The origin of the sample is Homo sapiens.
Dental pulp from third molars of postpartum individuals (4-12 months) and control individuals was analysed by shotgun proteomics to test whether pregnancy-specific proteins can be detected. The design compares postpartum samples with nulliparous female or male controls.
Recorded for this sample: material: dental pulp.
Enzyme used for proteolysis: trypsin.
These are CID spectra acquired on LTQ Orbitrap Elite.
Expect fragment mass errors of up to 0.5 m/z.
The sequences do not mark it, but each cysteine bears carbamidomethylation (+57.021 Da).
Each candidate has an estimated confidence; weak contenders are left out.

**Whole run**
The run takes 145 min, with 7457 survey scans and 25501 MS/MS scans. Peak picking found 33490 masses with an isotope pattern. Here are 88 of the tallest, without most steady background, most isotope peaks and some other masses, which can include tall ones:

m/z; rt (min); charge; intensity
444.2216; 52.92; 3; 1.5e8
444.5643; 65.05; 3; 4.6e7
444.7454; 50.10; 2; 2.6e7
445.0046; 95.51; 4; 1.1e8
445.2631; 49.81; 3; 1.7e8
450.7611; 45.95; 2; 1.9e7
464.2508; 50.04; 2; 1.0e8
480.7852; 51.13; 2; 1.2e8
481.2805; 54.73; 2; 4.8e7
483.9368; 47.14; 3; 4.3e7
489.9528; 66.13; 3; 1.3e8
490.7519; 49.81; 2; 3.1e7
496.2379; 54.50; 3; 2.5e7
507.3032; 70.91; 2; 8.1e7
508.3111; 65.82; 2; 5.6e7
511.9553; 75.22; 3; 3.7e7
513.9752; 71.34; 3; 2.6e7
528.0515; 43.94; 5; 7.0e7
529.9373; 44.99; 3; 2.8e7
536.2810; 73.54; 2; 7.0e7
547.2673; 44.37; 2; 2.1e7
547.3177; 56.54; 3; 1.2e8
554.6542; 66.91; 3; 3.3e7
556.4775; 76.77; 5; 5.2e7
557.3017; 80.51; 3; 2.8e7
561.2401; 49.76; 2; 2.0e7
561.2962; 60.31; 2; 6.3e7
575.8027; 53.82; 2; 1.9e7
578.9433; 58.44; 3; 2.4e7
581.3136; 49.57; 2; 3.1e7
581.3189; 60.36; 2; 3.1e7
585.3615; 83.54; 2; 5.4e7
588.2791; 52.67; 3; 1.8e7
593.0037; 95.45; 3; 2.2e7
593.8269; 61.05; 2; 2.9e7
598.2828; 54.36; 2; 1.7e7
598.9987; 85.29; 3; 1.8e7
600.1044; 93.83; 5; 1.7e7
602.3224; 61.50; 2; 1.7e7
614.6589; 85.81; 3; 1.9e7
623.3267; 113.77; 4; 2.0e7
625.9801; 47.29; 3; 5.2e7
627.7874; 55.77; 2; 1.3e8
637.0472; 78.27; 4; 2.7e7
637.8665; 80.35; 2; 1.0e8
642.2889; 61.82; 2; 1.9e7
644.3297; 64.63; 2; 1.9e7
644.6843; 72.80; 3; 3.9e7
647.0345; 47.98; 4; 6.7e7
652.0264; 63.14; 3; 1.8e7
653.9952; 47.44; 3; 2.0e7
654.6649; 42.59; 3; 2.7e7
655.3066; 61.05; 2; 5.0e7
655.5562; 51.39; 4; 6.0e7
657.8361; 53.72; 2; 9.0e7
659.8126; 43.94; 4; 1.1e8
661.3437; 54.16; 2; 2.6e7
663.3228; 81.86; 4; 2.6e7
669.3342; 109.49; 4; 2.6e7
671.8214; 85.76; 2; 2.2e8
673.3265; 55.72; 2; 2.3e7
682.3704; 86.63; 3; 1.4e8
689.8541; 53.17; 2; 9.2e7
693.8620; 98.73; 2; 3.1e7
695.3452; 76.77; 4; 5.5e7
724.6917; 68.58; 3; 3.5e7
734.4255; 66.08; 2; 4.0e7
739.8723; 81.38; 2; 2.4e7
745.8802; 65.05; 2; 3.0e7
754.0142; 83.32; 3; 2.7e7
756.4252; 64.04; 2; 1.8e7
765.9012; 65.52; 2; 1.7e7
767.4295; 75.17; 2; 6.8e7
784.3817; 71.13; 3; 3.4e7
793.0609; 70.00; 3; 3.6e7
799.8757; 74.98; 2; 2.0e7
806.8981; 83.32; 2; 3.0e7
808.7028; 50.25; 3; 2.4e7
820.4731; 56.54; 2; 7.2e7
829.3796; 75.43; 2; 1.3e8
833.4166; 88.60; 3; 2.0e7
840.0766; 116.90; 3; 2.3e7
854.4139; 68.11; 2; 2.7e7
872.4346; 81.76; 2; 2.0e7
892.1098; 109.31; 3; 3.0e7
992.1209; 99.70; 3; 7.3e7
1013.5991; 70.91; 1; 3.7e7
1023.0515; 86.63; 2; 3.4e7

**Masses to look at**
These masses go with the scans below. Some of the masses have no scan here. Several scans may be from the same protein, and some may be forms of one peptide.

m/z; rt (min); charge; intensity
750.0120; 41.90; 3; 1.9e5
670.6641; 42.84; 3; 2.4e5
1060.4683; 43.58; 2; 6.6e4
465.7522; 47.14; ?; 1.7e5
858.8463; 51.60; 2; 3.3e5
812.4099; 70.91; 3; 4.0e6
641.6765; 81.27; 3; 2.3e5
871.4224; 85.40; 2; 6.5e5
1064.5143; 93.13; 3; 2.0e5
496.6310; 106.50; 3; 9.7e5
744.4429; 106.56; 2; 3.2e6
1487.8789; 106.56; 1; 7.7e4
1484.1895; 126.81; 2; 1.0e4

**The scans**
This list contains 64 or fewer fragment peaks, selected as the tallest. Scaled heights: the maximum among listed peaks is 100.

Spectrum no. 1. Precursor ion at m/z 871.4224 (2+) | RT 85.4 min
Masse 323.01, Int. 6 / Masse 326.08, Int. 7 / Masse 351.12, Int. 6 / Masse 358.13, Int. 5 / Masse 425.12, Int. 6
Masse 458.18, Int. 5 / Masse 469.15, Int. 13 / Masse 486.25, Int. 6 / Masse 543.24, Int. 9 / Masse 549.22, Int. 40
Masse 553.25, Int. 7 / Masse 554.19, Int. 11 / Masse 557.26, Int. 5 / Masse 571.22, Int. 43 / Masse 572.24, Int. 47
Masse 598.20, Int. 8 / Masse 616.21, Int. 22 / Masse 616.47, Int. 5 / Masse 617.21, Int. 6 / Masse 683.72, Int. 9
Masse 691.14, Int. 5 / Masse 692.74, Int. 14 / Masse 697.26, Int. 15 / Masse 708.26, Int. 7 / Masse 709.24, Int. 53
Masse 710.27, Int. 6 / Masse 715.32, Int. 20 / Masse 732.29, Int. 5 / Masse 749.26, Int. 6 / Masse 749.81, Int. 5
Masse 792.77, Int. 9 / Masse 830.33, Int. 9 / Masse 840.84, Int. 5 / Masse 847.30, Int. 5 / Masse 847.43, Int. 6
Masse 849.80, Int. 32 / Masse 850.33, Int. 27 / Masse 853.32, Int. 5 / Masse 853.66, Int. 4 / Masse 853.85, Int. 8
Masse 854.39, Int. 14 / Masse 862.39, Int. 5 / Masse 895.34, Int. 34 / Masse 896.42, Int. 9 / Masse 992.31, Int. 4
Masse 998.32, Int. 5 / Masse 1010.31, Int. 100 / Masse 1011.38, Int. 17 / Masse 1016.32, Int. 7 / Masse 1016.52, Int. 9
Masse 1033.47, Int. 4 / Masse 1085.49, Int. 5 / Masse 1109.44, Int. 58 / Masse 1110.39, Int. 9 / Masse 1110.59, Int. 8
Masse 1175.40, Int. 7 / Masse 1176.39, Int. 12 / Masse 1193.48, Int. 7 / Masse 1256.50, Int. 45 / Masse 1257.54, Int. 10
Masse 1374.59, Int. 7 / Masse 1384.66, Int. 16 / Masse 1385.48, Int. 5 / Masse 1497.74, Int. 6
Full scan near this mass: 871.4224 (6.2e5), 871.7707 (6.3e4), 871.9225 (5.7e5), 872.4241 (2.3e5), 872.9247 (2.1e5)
Best hit: R[+0.9840]SIQFVDWCPTGFK - 90%
From: Tubulin alpha-1B chain (TUBA1B, P68363) (or a close relative)
Interpreted peaks: y3 = 351.12, y5 = 549.22, y6 = 709.24, y7 = 895.34, y8 = 1010.31, y9 = 1109.44, y10 = 1256.50, y11 = 1384.66, y11(2+) = 692.74, y12 = 1497.74, y12(2+) = 749.26, y13(2+) = 792.77, b3 = 358.13, b4 = 486.25, b6 = 732.29, b7 = 847.43, b8 = 1033.47, b9 = 1193.48, y8-H2O = 992.31, y11-H2O(2+) = 683.72, b4-NH3 = 469.15, b5-NH3 = 616.21, b6-NH3 = 715.32, b7-NH3 = 830.33, b8-NH3 = 1016.52, b9-H2O = 1175.40, b9-NH3 = 1176.39, b11-NH3 = 1374.59, a4 = 458.18, prec-H2O(2+) = 862.39, y6 isotope = 710.27, y7 isotope = 896.42, y8 isotope = 1011.38, y9 isotope = 1110.39, y10 isotope = 1257.54, y11 isotope = 1385.48

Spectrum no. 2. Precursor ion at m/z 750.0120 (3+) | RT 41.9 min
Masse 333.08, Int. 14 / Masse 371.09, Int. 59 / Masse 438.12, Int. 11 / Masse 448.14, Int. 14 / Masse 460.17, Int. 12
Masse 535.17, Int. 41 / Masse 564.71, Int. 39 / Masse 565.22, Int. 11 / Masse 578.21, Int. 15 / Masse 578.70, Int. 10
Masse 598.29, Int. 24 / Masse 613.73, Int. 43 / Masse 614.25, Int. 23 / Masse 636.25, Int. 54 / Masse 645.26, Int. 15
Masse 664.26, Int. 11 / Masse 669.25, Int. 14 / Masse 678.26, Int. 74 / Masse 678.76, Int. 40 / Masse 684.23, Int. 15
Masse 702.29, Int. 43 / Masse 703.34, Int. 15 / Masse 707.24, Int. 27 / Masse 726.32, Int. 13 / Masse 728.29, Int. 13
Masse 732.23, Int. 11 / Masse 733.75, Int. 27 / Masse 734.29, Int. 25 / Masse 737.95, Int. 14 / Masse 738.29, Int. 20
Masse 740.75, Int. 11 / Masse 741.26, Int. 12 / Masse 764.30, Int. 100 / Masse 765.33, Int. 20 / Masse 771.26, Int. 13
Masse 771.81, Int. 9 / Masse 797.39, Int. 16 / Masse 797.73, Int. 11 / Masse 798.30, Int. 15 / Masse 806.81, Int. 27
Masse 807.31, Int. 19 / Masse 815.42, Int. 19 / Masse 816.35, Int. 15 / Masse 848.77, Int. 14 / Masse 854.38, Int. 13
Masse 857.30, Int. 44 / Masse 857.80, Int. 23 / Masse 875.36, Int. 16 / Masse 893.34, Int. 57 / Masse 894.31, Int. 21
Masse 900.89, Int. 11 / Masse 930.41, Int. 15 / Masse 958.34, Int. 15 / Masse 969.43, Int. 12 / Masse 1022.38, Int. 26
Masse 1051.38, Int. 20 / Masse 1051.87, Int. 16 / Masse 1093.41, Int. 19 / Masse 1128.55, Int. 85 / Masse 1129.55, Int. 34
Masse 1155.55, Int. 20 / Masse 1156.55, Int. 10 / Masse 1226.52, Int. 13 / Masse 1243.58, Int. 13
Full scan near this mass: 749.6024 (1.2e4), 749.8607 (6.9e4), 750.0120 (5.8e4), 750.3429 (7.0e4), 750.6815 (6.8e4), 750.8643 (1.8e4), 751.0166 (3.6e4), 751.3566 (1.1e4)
Best hit: KGLAEVQQDGEAEEGATSDGEK - 99%
From: A-kinase anchor protein 12 (AKAP12, Q02952)
Interpreted peaks: y3 = 333.08, y4 = 448.14, y5 = 535.17, y6 = 636.25, y7 = 707.24, y8 = 764.30, y9 = 893.34, y10 = 1022.38, y11 = 1093.41, b6 = 598.29, b7 = 726.32, b8 = 854.38, b9 = 969.43, b11 = 1155.55, b11(2+) = 578.21, b12 = 1226.52, b12(2+) = 613.73, b13(2+) = 678.26, b15(2+) = 771.26, b16(2+) = 806.81, b17(2+) = 857.30, b18(2+) = 900.89, b19(2+) = 958.34, b13-H2O(2+) = 669.25, b14-H2O(2+) = 733.75, y17(2+) or y9-H2O = 875.36, b21(2+) or y21-H2O(2+) = 1051.38, y8 isotope = 765.33, y9 isotope = 894.31, b11 isotope = 1156.55

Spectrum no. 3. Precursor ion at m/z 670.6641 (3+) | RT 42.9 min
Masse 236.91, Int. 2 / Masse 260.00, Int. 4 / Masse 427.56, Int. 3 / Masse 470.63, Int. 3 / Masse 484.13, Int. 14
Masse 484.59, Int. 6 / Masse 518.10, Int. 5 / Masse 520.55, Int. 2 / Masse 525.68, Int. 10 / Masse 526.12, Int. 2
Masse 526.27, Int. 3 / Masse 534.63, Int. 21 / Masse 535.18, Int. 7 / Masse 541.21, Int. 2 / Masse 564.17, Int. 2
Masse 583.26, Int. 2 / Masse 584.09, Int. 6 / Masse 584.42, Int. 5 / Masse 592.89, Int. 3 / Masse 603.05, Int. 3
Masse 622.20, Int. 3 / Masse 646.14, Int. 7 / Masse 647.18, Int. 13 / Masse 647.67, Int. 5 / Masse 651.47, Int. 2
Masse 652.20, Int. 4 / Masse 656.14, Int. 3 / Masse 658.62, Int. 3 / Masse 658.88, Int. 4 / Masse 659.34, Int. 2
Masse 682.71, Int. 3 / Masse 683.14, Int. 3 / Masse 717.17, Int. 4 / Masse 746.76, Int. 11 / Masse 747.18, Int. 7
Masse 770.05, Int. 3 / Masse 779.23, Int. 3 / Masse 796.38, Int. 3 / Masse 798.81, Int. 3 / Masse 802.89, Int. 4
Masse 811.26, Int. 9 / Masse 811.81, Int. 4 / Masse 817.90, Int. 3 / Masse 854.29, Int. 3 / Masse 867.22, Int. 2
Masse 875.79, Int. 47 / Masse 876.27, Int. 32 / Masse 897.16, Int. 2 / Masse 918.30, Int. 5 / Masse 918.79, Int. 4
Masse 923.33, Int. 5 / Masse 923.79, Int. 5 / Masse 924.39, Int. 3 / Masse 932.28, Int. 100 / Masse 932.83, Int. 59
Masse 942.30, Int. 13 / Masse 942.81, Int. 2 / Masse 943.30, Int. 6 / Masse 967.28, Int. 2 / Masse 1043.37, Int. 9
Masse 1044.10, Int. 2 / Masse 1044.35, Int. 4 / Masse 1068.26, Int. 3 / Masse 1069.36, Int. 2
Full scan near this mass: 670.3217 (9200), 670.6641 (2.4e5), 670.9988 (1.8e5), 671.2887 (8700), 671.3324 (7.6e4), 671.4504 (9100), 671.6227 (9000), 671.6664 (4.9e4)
Best hit: VHSESDKAITPQAQEELQ - 99%
From: A-kinase anchor protein 12 (AKAP12, Q02952)
Interpreted peaks: y2 = 260.00, y4 = 518.10, y5 = 646.14, y6 = 717.17, y8 = 942.30, y9 = 1043.37, y14(2+) = 779.23, b8 = 854.29, b9 = 967.28, b9(2+) = 484.13, b10(2+) = 534.63, b12(2+) = 647.18, b13(2+) = 682.71, b14(2+) = 746.76, b15(2+) = 811.26, b16(2+) = 875.79, b17(2+) = 932.28, b10-H2O(2+) = 525.68

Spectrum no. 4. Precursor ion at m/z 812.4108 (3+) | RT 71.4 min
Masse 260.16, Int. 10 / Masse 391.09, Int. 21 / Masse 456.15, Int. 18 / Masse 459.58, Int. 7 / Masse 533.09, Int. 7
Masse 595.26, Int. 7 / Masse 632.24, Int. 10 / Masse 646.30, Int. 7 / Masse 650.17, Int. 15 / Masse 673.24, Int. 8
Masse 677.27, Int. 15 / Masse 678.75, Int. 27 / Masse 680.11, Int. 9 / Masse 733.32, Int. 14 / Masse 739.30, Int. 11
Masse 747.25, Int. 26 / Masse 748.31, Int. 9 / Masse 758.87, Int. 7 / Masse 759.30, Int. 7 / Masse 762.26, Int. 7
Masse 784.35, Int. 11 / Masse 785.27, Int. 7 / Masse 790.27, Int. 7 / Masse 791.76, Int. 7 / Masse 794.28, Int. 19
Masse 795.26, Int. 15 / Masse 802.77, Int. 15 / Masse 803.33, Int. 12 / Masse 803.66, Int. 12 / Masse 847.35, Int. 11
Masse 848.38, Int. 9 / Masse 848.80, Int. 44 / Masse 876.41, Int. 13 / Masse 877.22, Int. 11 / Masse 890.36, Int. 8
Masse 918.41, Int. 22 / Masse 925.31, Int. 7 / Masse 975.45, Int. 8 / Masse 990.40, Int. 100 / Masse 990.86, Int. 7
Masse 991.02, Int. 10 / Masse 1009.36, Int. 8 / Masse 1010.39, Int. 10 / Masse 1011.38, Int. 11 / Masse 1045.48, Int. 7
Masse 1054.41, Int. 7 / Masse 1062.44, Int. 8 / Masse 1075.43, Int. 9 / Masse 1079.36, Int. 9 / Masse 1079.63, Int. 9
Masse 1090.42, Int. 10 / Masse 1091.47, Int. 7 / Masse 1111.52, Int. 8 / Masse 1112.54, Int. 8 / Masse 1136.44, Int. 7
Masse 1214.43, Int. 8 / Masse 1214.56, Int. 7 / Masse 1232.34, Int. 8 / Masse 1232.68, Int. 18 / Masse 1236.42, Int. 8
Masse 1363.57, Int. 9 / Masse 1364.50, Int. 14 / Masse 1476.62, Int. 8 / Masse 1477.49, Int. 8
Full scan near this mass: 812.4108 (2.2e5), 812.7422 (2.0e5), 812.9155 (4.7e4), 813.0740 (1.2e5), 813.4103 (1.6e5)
Best hit: no peptide assigned

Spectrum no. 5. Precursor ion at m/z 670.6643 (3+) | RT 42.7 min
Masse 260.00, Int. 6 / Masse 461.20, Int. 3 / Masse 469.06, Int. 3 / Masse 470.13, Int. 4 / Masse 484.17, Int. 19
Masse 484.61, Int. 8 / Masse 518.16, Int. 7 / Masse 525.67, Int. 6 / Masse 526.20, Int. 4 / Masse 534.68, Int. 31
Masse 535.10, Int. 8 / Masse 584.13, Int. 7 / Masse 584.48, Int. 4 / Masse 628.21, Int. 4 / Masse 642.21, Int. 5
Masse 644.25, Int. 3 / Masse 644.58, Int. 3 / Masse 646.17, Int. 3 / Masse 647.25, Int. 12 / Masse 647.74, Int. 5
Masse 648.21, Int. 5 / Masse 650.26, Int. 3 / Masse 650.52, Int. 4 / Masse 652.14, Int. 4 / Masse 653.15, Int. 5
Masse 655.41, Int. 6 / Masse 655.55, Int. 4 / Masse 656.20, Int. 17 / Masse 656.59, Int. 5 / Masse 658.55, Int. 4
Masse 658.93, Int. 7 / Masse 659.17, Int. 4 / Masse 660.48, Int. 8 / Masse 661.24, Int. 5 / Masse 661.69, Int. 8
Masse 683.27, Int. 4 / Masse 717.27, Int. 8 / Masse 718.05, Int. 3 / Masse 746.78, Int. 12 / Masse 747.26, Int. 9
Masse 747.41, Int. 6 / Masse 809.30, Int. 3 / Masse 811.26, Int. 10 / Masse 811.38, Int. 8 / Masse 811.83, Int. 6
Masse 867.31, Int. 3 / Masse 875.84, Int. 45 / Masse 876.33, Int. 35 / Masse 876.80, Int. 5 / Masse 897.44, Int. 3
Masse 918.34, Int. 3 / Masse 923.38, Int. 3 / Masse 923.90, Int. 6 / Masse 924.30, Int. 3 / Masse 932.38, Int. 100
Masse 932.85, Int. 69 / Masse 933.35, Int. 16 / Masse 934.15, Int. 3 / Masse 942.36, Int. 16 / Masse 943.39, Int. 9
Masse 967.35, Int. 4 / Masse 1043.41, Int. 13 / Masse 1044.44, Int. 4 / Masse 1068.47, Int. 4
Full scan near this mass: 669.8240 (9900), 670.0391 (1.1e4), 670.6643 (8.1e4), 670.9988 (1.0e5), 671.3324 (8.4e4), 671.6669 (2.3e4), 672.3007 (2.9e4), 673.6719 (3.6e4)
The same precursor as scan 3 and at about the same time. The peaks in common include that scan's b16(2+), b17(2+), y2, y4, y5, y6, y8 and y9.
Best hit: VHSESDKAITPQAQEELQ - 99%
From: A-kinase anchor protein 12 (AKAP12, Q02952)
Interpreted peaks: y2 = 260.00, y4 = 518.16, y5 = 646.17, y6 = 717.27, y8 = 942.36, y9 = 1043.41, b9 = 967.35, b9(2+) = 484.17, b10 = 1068.47, b10(2+) = 534.68, b12(2+) = 647.25, b14(2+) = 746.78, b15(2+) = 811.26, b16(2+) = 875.84, b17(2+) = 932.38, y5-H2O = 628.21, y8 isotope = 943.39, y9 isotope = 1044.44

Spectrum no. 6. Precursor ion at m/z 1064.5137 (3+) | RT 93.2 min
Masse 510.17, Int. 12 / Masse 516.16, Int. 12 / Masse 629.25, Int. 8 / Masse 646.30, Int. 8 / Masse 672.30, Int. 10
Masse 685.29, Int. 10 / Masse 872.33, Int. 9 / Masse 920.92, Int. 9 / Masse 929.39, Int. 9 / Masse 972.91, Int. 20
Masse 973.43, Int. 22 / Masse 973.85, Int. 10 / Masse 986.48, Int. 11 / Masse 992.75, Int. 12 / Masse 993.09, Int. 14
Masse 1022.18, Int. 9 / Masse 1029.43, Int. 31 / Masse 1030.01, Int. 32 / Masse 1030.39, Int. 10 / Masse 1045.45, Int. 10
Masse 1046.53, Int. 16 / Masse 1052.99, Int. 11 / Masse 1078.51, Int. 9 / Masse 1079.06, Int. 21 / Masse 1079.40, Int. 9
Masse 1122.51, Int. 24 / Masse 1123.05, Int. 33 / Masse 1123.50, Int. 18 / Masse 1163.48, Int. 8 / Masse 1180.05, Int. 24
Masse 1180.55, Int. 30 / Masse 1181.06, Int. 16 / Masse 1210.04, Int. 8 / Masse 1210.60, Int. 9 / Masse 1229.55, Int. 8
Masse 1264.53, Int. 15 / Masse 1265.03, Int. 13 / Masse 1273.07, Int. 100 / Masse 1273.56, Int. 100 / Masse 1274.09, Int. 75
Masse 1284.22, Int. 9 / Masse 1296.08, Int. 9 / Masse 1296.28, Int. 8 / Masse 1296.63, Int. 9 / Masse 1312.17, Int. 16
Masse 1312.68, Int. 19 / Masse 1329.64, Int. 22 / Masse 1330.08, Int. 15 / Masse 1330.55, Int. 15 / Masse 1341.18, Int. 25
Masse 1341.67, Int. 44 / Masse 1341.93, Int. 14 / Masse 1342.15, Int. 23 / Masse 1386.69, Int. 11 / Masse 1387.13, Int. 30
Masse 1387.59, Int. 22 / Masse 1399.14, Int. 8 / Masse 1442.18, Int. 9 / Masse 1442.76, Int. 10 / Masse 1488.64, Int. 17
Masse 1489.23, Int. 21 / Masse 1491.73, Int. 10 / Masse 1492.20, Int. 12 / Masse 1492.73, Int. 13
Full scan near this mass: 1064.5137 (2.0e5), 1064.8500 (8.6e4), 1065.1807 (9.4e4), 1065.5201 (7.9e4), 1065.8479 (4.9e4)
Best hit: LTGFNIWDSVLSNEEIRETGGAESCHIR as its M+1 isotope - 98%
From: Pentraxin-related protein PTX3 (PTX3, P26022)
Interpreted peaks: y5 = 672.30, y7 = 872.33, y9 = 986.48, y17(2+) = 973.43, y18(2+) = 1029.43, y19(2+) = 1079.06, y21(2+) = 1180.05, y22(2+) = 1273.07, y23(2+) = 1329.64, y24(2+) = 1387.13, y26(2+) = 1488.64, y26(3+) = 993.09, b6 = 646.30, b18(2+) = 1052.99, b5-NH3 = 516.16, b6-NH3 = 629.25, b11-NH3 = 1229.55, y8 or y16(2+) = 929.39, y20(2+) or b20-H2O(2+) = 1122.51

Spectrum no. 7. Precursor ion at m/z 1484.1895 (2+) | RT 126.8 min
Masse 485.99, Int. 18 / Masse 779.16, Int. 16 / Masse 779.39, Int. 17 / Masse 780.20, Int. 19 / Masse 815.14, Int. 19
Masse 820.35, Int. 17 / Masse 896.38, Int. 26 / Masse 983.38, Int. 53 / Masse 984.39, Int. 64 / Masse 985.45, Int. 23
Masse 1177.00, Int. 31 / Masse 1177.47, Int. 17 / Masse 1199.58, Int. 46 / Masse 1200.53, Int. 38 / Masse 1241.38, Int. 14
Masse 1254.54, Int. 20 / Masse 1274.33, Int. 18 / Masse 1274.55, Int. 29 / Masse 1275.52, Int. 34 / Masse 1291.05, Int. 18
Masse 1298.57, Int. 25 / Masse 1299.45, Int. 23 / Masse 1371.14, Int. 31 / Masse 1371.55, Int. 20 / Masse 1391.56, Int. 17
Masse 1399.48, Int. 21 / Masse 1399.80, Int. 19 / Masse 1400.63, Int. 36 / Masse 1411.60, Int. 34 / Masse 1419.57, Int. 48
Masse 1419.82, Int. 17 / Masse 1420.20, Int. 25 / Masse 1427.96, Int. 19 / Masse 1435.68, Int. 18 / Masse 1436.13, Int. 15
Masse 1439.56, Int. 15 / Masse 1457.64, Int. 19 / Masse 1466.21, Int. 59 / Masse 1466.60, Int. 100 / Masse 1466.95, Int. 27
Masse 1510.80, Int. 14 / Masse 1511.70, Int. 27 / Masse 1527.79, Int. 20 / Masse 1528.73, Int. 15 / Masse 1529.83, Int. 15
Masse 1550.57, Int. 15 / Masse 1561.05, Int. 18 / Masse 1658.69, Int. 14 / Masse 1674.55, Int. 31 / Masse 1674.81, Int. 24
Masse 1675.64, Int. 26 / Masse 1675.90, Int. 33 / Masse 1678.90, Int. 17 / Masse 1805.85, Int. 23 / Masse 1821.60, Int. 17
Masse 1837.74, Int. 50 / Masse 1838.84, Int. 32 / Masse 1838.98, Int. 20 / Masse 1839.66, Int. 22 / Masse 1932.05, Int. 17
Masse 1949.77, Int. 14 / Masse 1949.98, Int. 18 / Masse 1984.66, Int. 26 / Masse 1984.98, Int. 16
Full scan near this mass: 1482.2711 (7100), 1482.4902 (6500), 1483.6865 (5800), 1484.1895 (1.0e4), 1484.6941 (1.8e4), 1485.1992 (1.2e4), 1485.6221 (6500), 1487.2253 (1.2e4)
Best hit: EPCVESLVSQYFQ[+0.9840]TVTDYGKDLMEK - 80%
From: Apolipoprotein A-II (APOA2, P02652), if the peptide is right
Interpreted peaks: y7 = 820.35, y8 = 983.38, y10 = 1199.58, y11 = 1298.57, y12 = 1399.48, y14 = 1675.90, y15 = 1838.84, y16(2+) = 984.39, y20(2+) = 1177.00, y22(2+) = 1291.05, y23(2+) = 1371.14, y24(2+) = 1419.57, b4 = 485.99, b7 = 815.14, b12 = 1439.56, b17 = 1984.66, y13-NH3 = 1511.70, y14-NH3 = 1658.69, y16-NH3 = 1949.77, b8-H2O = 896.38, b11-H2O = 1274.55, b11-NH3 = 1275.52, b13-H2O = 1550.57, y10 isotope = 1200.53, y11 isotope = 1299.45

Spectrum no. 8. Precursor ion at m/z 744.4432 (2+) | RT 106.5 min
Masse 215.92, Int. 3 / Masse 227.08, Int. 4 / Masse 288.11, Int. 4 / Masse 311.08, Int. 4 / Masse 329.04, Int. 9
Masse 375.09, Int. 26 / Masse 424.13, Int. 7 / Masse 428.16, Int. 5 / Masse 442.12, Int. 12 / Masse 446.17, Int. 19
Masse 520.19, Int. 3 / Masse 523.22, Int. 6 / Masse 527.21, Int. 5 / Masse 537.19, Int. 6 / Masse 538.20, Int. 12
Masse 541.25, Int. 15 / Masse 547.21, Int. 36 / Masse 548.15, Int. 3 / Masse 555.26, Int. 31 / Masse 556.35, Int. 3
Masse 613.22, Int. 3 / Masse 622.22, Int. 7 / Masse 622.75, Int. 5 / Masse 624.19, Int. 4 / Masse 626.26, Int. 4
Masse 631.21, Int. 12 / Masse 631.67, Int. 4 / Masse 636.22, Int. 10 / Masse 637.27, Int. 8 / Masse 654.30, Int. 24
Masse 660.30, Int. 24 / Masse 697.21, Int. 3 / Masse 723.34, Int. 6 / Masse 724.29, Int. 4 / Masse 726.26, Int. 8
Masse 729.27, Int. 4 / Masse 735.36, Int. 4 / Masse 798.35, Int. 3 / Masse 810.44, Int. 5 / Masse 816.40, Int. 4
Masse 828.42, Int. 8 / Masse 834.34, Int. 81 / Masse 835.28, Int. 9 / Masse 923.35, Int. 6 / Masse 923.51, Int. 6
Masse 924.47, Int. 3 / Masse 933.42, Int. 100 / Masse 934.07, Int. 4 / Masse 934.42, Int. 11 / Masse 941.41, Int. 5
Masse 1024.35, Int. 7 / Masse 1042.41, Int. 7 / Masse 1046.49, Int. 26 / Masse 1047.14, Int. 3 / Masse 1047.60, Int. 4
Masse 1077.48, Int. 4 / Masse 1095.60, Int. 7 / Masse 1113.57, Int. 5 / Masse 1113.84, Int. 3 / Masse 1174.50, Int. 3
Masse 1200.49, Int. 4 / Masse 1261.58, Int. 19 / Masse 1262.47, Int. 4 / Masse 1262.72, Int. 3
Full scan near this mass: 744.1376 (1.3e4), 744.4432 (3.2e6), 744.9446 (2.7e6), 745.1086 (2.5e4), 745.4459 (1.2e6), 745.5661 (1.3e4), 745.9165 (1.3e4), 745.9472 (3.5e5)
Best hit: LISQIVSSITASLR - 99%
From: Tubulin alpha-1B chain (TUBA1B, P68363) (or a close relative)
Interpreted peaks: y2 = 288.11, y3 = 375.09, y4 = 446.17, y5 = 547.21, y6 = 660.30, y8 = 834.34, y9 = 933.42, y10 = 1046.49, y11 = 1174.50, y12 = 1261.58, y12(2+) = 631.21, b2 = 227.08, b4 = 442.12, b5 = 555.26, b6 = 654.30, b8 = 828.42, b9 = 941.41, b10 = 1042.41, b11 = 1113.57, b12 = 1200.49, y4-H2O = 428.16, y7-H2O = 729.27, y8-H2O = 816.40, b4-H2O = 424.13, b5-H2O = 537.19, b5-NH3 = 538.20, b6-H2O = 636.22, b7-H2O = 723.34, b8-H2O = 810.44, b9-H2O = 923.51, b11-H2O = 1095.60, a5 = 527.21, a6 = 626.26, prec-H2O(2+) = 735.36, y5 isotope = 548.15, b5 isotope = 556.35, y8 isotope = 835.28, y12 isotope = 1262.47

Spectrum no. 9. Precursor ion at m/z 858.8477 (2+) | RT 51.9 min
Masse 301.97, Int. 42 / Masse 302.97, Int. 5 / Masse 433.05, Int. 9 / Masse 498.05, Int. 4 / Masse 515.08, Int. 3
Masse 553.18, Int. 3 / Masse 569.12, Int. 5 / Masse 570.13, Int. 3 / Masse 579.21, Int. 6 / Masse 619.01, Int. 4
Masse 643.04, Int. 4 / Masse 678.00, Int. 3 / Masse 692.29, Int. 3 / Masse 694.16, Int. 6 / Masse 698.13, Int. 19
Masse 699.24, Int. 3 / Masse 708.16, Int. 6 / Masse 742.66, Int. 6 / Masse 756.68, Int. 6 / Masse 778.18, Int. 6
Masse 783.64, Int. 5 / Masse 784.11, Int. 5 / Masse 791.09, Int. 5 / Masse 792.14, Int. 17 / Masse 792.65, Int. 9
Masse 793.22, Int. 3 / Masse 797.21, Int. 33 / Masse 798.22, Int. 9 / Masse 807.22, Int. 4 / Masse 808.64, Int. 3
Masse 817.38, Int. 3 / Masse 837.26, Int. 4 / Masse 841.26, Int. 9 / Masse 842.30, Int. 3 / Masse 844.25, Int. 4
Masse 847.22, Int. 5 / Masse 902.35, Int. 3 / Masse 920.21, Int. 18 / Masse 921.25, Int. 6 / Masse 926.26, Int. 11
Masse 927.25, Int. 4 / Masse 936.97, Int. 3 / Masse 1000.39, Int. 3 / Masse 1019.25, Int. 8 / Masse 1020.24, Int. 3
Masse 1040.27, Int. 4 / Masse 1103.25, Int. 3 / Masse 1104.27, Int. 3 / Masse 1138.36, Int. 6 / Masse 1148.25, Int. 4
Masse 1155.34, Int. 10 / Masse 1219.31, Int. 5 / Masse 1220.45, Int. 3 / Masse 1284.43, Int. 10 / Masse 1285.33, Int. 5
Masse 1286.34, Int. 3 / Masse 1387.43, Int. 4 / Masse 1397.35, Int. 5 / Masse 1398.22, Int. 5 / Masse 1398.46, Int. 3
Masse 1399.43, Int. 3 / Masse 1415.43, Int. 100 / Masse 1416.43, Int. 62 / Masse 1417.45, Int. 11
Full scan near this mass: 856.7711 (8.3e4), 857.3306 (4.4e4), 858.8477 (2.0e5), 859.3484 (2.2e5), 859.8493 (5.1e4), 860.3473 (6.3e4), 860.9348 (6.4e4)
Best hit: [+42.0106]-M[+15.9949]ELM[+15.9949]FAEWEDGER - 90%
From: Zinc finger SWIM domain-containing protein 8 (ZSWIM8, A7E2V4)
Interpreted peaks: y7 = 920.21, y9 = 1138.36, b4 = 579.21, b6 = 797.21, b7 = 926.26, y7-H2O = 902.35, b2-NH3 = 301.97, b5-H2O = 708.16, a5 = 698.13, b6 isotope = 798.22, y7 isotope = 921.25, b7 isotope = 927.25

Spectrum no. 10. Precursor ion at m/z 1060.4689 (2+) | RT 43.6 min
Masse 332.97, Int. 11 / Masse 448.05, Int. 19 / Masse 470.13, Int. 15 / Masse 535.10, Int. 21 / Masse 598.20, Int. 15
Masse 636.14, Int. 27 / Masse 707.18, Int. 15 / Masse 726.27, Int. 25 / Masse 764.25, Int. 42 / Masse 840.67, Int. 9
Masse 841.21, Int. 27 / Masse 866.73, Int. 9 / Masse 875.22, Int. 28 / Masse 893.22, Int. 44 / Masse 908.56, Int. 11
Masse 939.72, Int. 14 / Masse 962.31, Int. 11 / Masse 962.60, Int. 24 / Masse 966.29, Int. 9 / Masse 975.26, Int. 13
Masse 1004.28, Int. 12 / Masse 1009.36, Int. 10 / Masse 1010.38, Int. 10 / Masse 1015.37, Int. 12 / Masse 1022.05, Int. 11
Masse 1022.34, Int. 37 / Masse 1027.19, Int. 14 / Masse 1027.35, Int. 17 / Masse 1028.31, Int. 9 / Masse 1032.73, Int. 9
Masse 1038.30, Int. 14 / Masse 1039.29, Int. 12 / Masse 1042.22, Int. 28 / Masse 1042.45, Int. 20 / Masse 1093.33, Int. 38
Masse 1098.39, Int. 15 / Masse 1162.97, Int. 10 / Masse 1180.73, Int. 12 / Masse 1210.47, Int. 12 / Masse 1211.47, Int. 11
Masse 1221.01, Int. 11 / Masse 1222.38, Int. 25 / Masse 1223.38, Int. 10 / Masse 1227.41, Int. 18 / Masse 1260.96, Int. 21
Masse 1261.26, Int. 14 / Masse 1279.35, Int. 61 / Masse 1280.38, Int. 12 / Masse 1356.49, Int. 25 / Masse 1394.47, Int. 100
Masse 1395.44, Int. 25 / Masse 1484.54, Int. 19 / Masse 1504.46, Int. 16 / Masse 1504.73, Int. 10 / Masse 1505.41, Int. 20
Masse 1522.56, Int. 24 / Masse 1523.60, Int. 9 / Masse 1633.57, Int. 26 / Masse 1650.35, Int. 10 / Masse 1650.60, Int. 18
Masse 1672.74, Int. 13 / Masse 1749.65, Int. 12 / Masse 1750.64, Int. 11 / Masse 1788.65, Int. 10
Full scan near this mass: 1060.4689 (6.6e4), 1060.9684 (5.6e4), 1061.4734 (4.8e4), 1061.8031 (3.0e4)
Relative to scan 2, this peptide measures about 128.09 Da lighter. The peaks in common include scan 2's y4, y5, y6, y7, y8, y9, y10 and y11. Shifted by that mass: scan 2's b6 to 470.13 (b5 here), b7 to 598.20 (b6 here), b8 to 726.27 (b7 here), b9 to 841.21 (b8 here), b11 to 1027.35 (b10 here).
Best hit: GLAEVQQDGEAEEGATSDGEK - 99%
From: A-kinase anchor protein 12 (AKAP12, Q02952)
Interpreted peaks: y3 = 332.97, y4 = 448.05, y5 = 535.10, y6 = 636.14, y7 = 707.18, y8 = 764.25, y9 = 893.22, y10 = 1022.34, y11 = 1093.33, y12 = 1222.38, y13 = 1279.35, y14 = 1394.47, y15 = 1522.56, y16 = 1650.60, y17 = 1749.65, y18(2+) = 939.72, y19(2+) = 975.26, b5 = 470.13, b6 = 598.20, b7 = 726.27, b8 = 841.21, b10 = 1027.35, b11 = 1098.39, b12 = 1227.41, b13 = 1356.49, b15 = 1484.54, b17 = 1672.74, y10-H2O = 1004.28, y15-H2O = 1504.46, y16-NH3 = 1633.57, b10-H2O = 1009.36, b10-NH3 = 1010.38, b12-NH3 = 1210.47, y9-H2O or y17(2+) = 875.22, b10 isotope = 1028.31, b12-NH3 isotope = 1211.47, y12 isotope = 1223.38, y13 isotope = 1280.38, y15 isotope = 1523.60, y17 isotope = 1750.64

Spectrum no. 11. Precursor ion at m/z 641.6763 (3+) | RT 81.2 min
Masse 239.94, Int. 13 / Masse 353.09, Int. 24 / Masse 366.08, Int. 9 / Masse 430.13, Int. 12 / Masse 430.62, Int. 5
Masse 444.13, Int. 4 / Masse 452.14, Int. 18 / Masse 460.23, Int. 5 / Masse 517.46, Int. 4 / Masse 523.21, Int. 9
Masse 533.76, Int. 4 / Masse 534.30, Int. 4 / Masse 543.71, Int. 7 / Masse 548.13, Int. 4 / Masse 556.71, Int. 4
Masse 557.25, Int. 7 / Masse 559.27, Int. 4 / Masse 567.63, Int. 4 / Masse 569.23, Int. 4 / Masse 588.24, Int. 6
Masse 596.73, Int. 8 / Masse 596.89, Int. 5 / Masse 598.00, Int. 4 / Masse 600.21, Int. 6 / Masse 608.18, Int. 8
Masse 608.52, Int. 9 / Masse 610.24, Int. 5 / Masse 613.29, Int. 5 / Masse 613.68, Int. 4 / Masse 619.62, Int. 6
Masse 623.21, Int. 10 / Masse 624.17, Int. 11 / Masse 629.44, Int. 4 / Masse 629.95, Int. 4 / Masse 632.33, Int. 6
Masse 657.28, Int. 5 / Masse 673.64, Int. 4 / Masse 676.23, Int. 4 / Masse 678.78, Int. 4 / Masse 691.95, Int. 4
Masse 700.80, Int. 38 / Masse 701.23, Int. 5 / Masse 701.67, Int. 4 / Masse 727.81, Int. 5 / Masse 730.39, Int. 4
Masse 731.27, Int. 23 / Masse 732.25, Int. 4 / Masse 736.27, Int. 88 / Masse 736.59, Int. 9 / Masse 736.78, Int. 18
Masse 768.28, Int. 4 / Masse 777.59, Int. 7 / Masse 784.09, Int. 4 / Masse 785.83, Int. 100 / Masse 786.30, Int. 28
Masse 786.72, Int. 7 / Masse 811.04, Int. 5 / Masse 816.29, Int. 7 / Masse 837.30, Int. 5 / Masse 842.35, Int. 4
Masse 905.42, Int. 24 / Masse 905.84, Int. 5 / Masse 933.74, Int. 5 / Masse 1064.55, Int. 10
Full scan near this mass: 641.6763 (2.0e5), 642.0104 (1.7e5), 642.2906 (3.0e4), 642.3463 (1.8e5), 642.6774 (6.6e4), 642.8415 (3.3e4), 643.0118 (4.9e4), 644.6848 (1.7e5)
Best hit: APAIPLHSAAAELASNHPR - 90%
From: Isoform 3 of Nuclear receptor subfamily 1 group I member 2 (NR1I2, O75469-7)
Interpreted peaks: y4 = 523.21, y5 = 610.24, y15(2+) = 785.83, y16(2+) = 842.35, b3 = 239.94, b4 = 353.09, b9(2+) = 430.13, b14(2+) = 657.28, b15(2+) = 700.80, y8-H2O = 905.42

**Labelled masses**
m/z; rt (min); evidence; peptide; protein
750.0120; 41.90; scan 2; KGLAEVQQDGEAEEGATSDGEK; AKAP12
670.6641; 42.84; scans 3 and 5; VHSESDKAITPQAQEELQ; AKAP12
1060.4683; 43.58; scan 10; GLAEVQQDGEAEEGATSDGEK; AKAP12
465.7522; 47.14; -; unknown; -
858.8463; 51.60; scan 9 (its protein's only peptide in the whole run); [+42.0106]-M[+15.9949]ELM[+15.9949]FAEWEDGER; ZSWIM8 (rests on one peptide)
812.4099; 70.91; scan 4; unknown; -
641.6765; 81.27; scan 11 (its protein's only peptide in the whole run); APAIPLHSAAAELASNHPR; NR1I2 (rests on one peptide)
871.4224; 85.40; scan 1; R[+0.9840]SIQFVDWCPTGFK; TUBA1B (or a close relative)
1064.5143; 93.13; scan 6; LTGFNIWDSVLSNEEIRETGGAESCHIR as its M+1 isotope; PTX3
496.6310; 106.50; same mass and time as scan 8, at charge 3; LISQIVSSITASLR; TUBA1B (or a close relative)
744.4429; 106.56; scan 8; LISQIVSSITASLR; TUBA1B (or a close relative)
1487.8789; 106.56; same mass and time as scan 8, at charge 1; LISQIVSSITASLR; TUBA1B (or a close relative)
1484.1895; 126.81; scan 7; EPCVESLVSQYFQ[+0.9840]TVTDYGKDLMEK (uncertain); APOA2, if the peptide is right

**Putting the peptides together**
- Scans 1 and 8: 2 peptides of Tubulin alpha-1B chain (TUBA1B, P68363). These scans cover residues 230-243 and 339-352 of its 451 residues. Each could also come from a close relative.
- Scans 2, 3, 5 and 10: 3 peptides of A-kinase anchor protein 12 (AKAP12, Q02952). These scans cover residues 581-602 and 1751-1768 of its 1782 residues.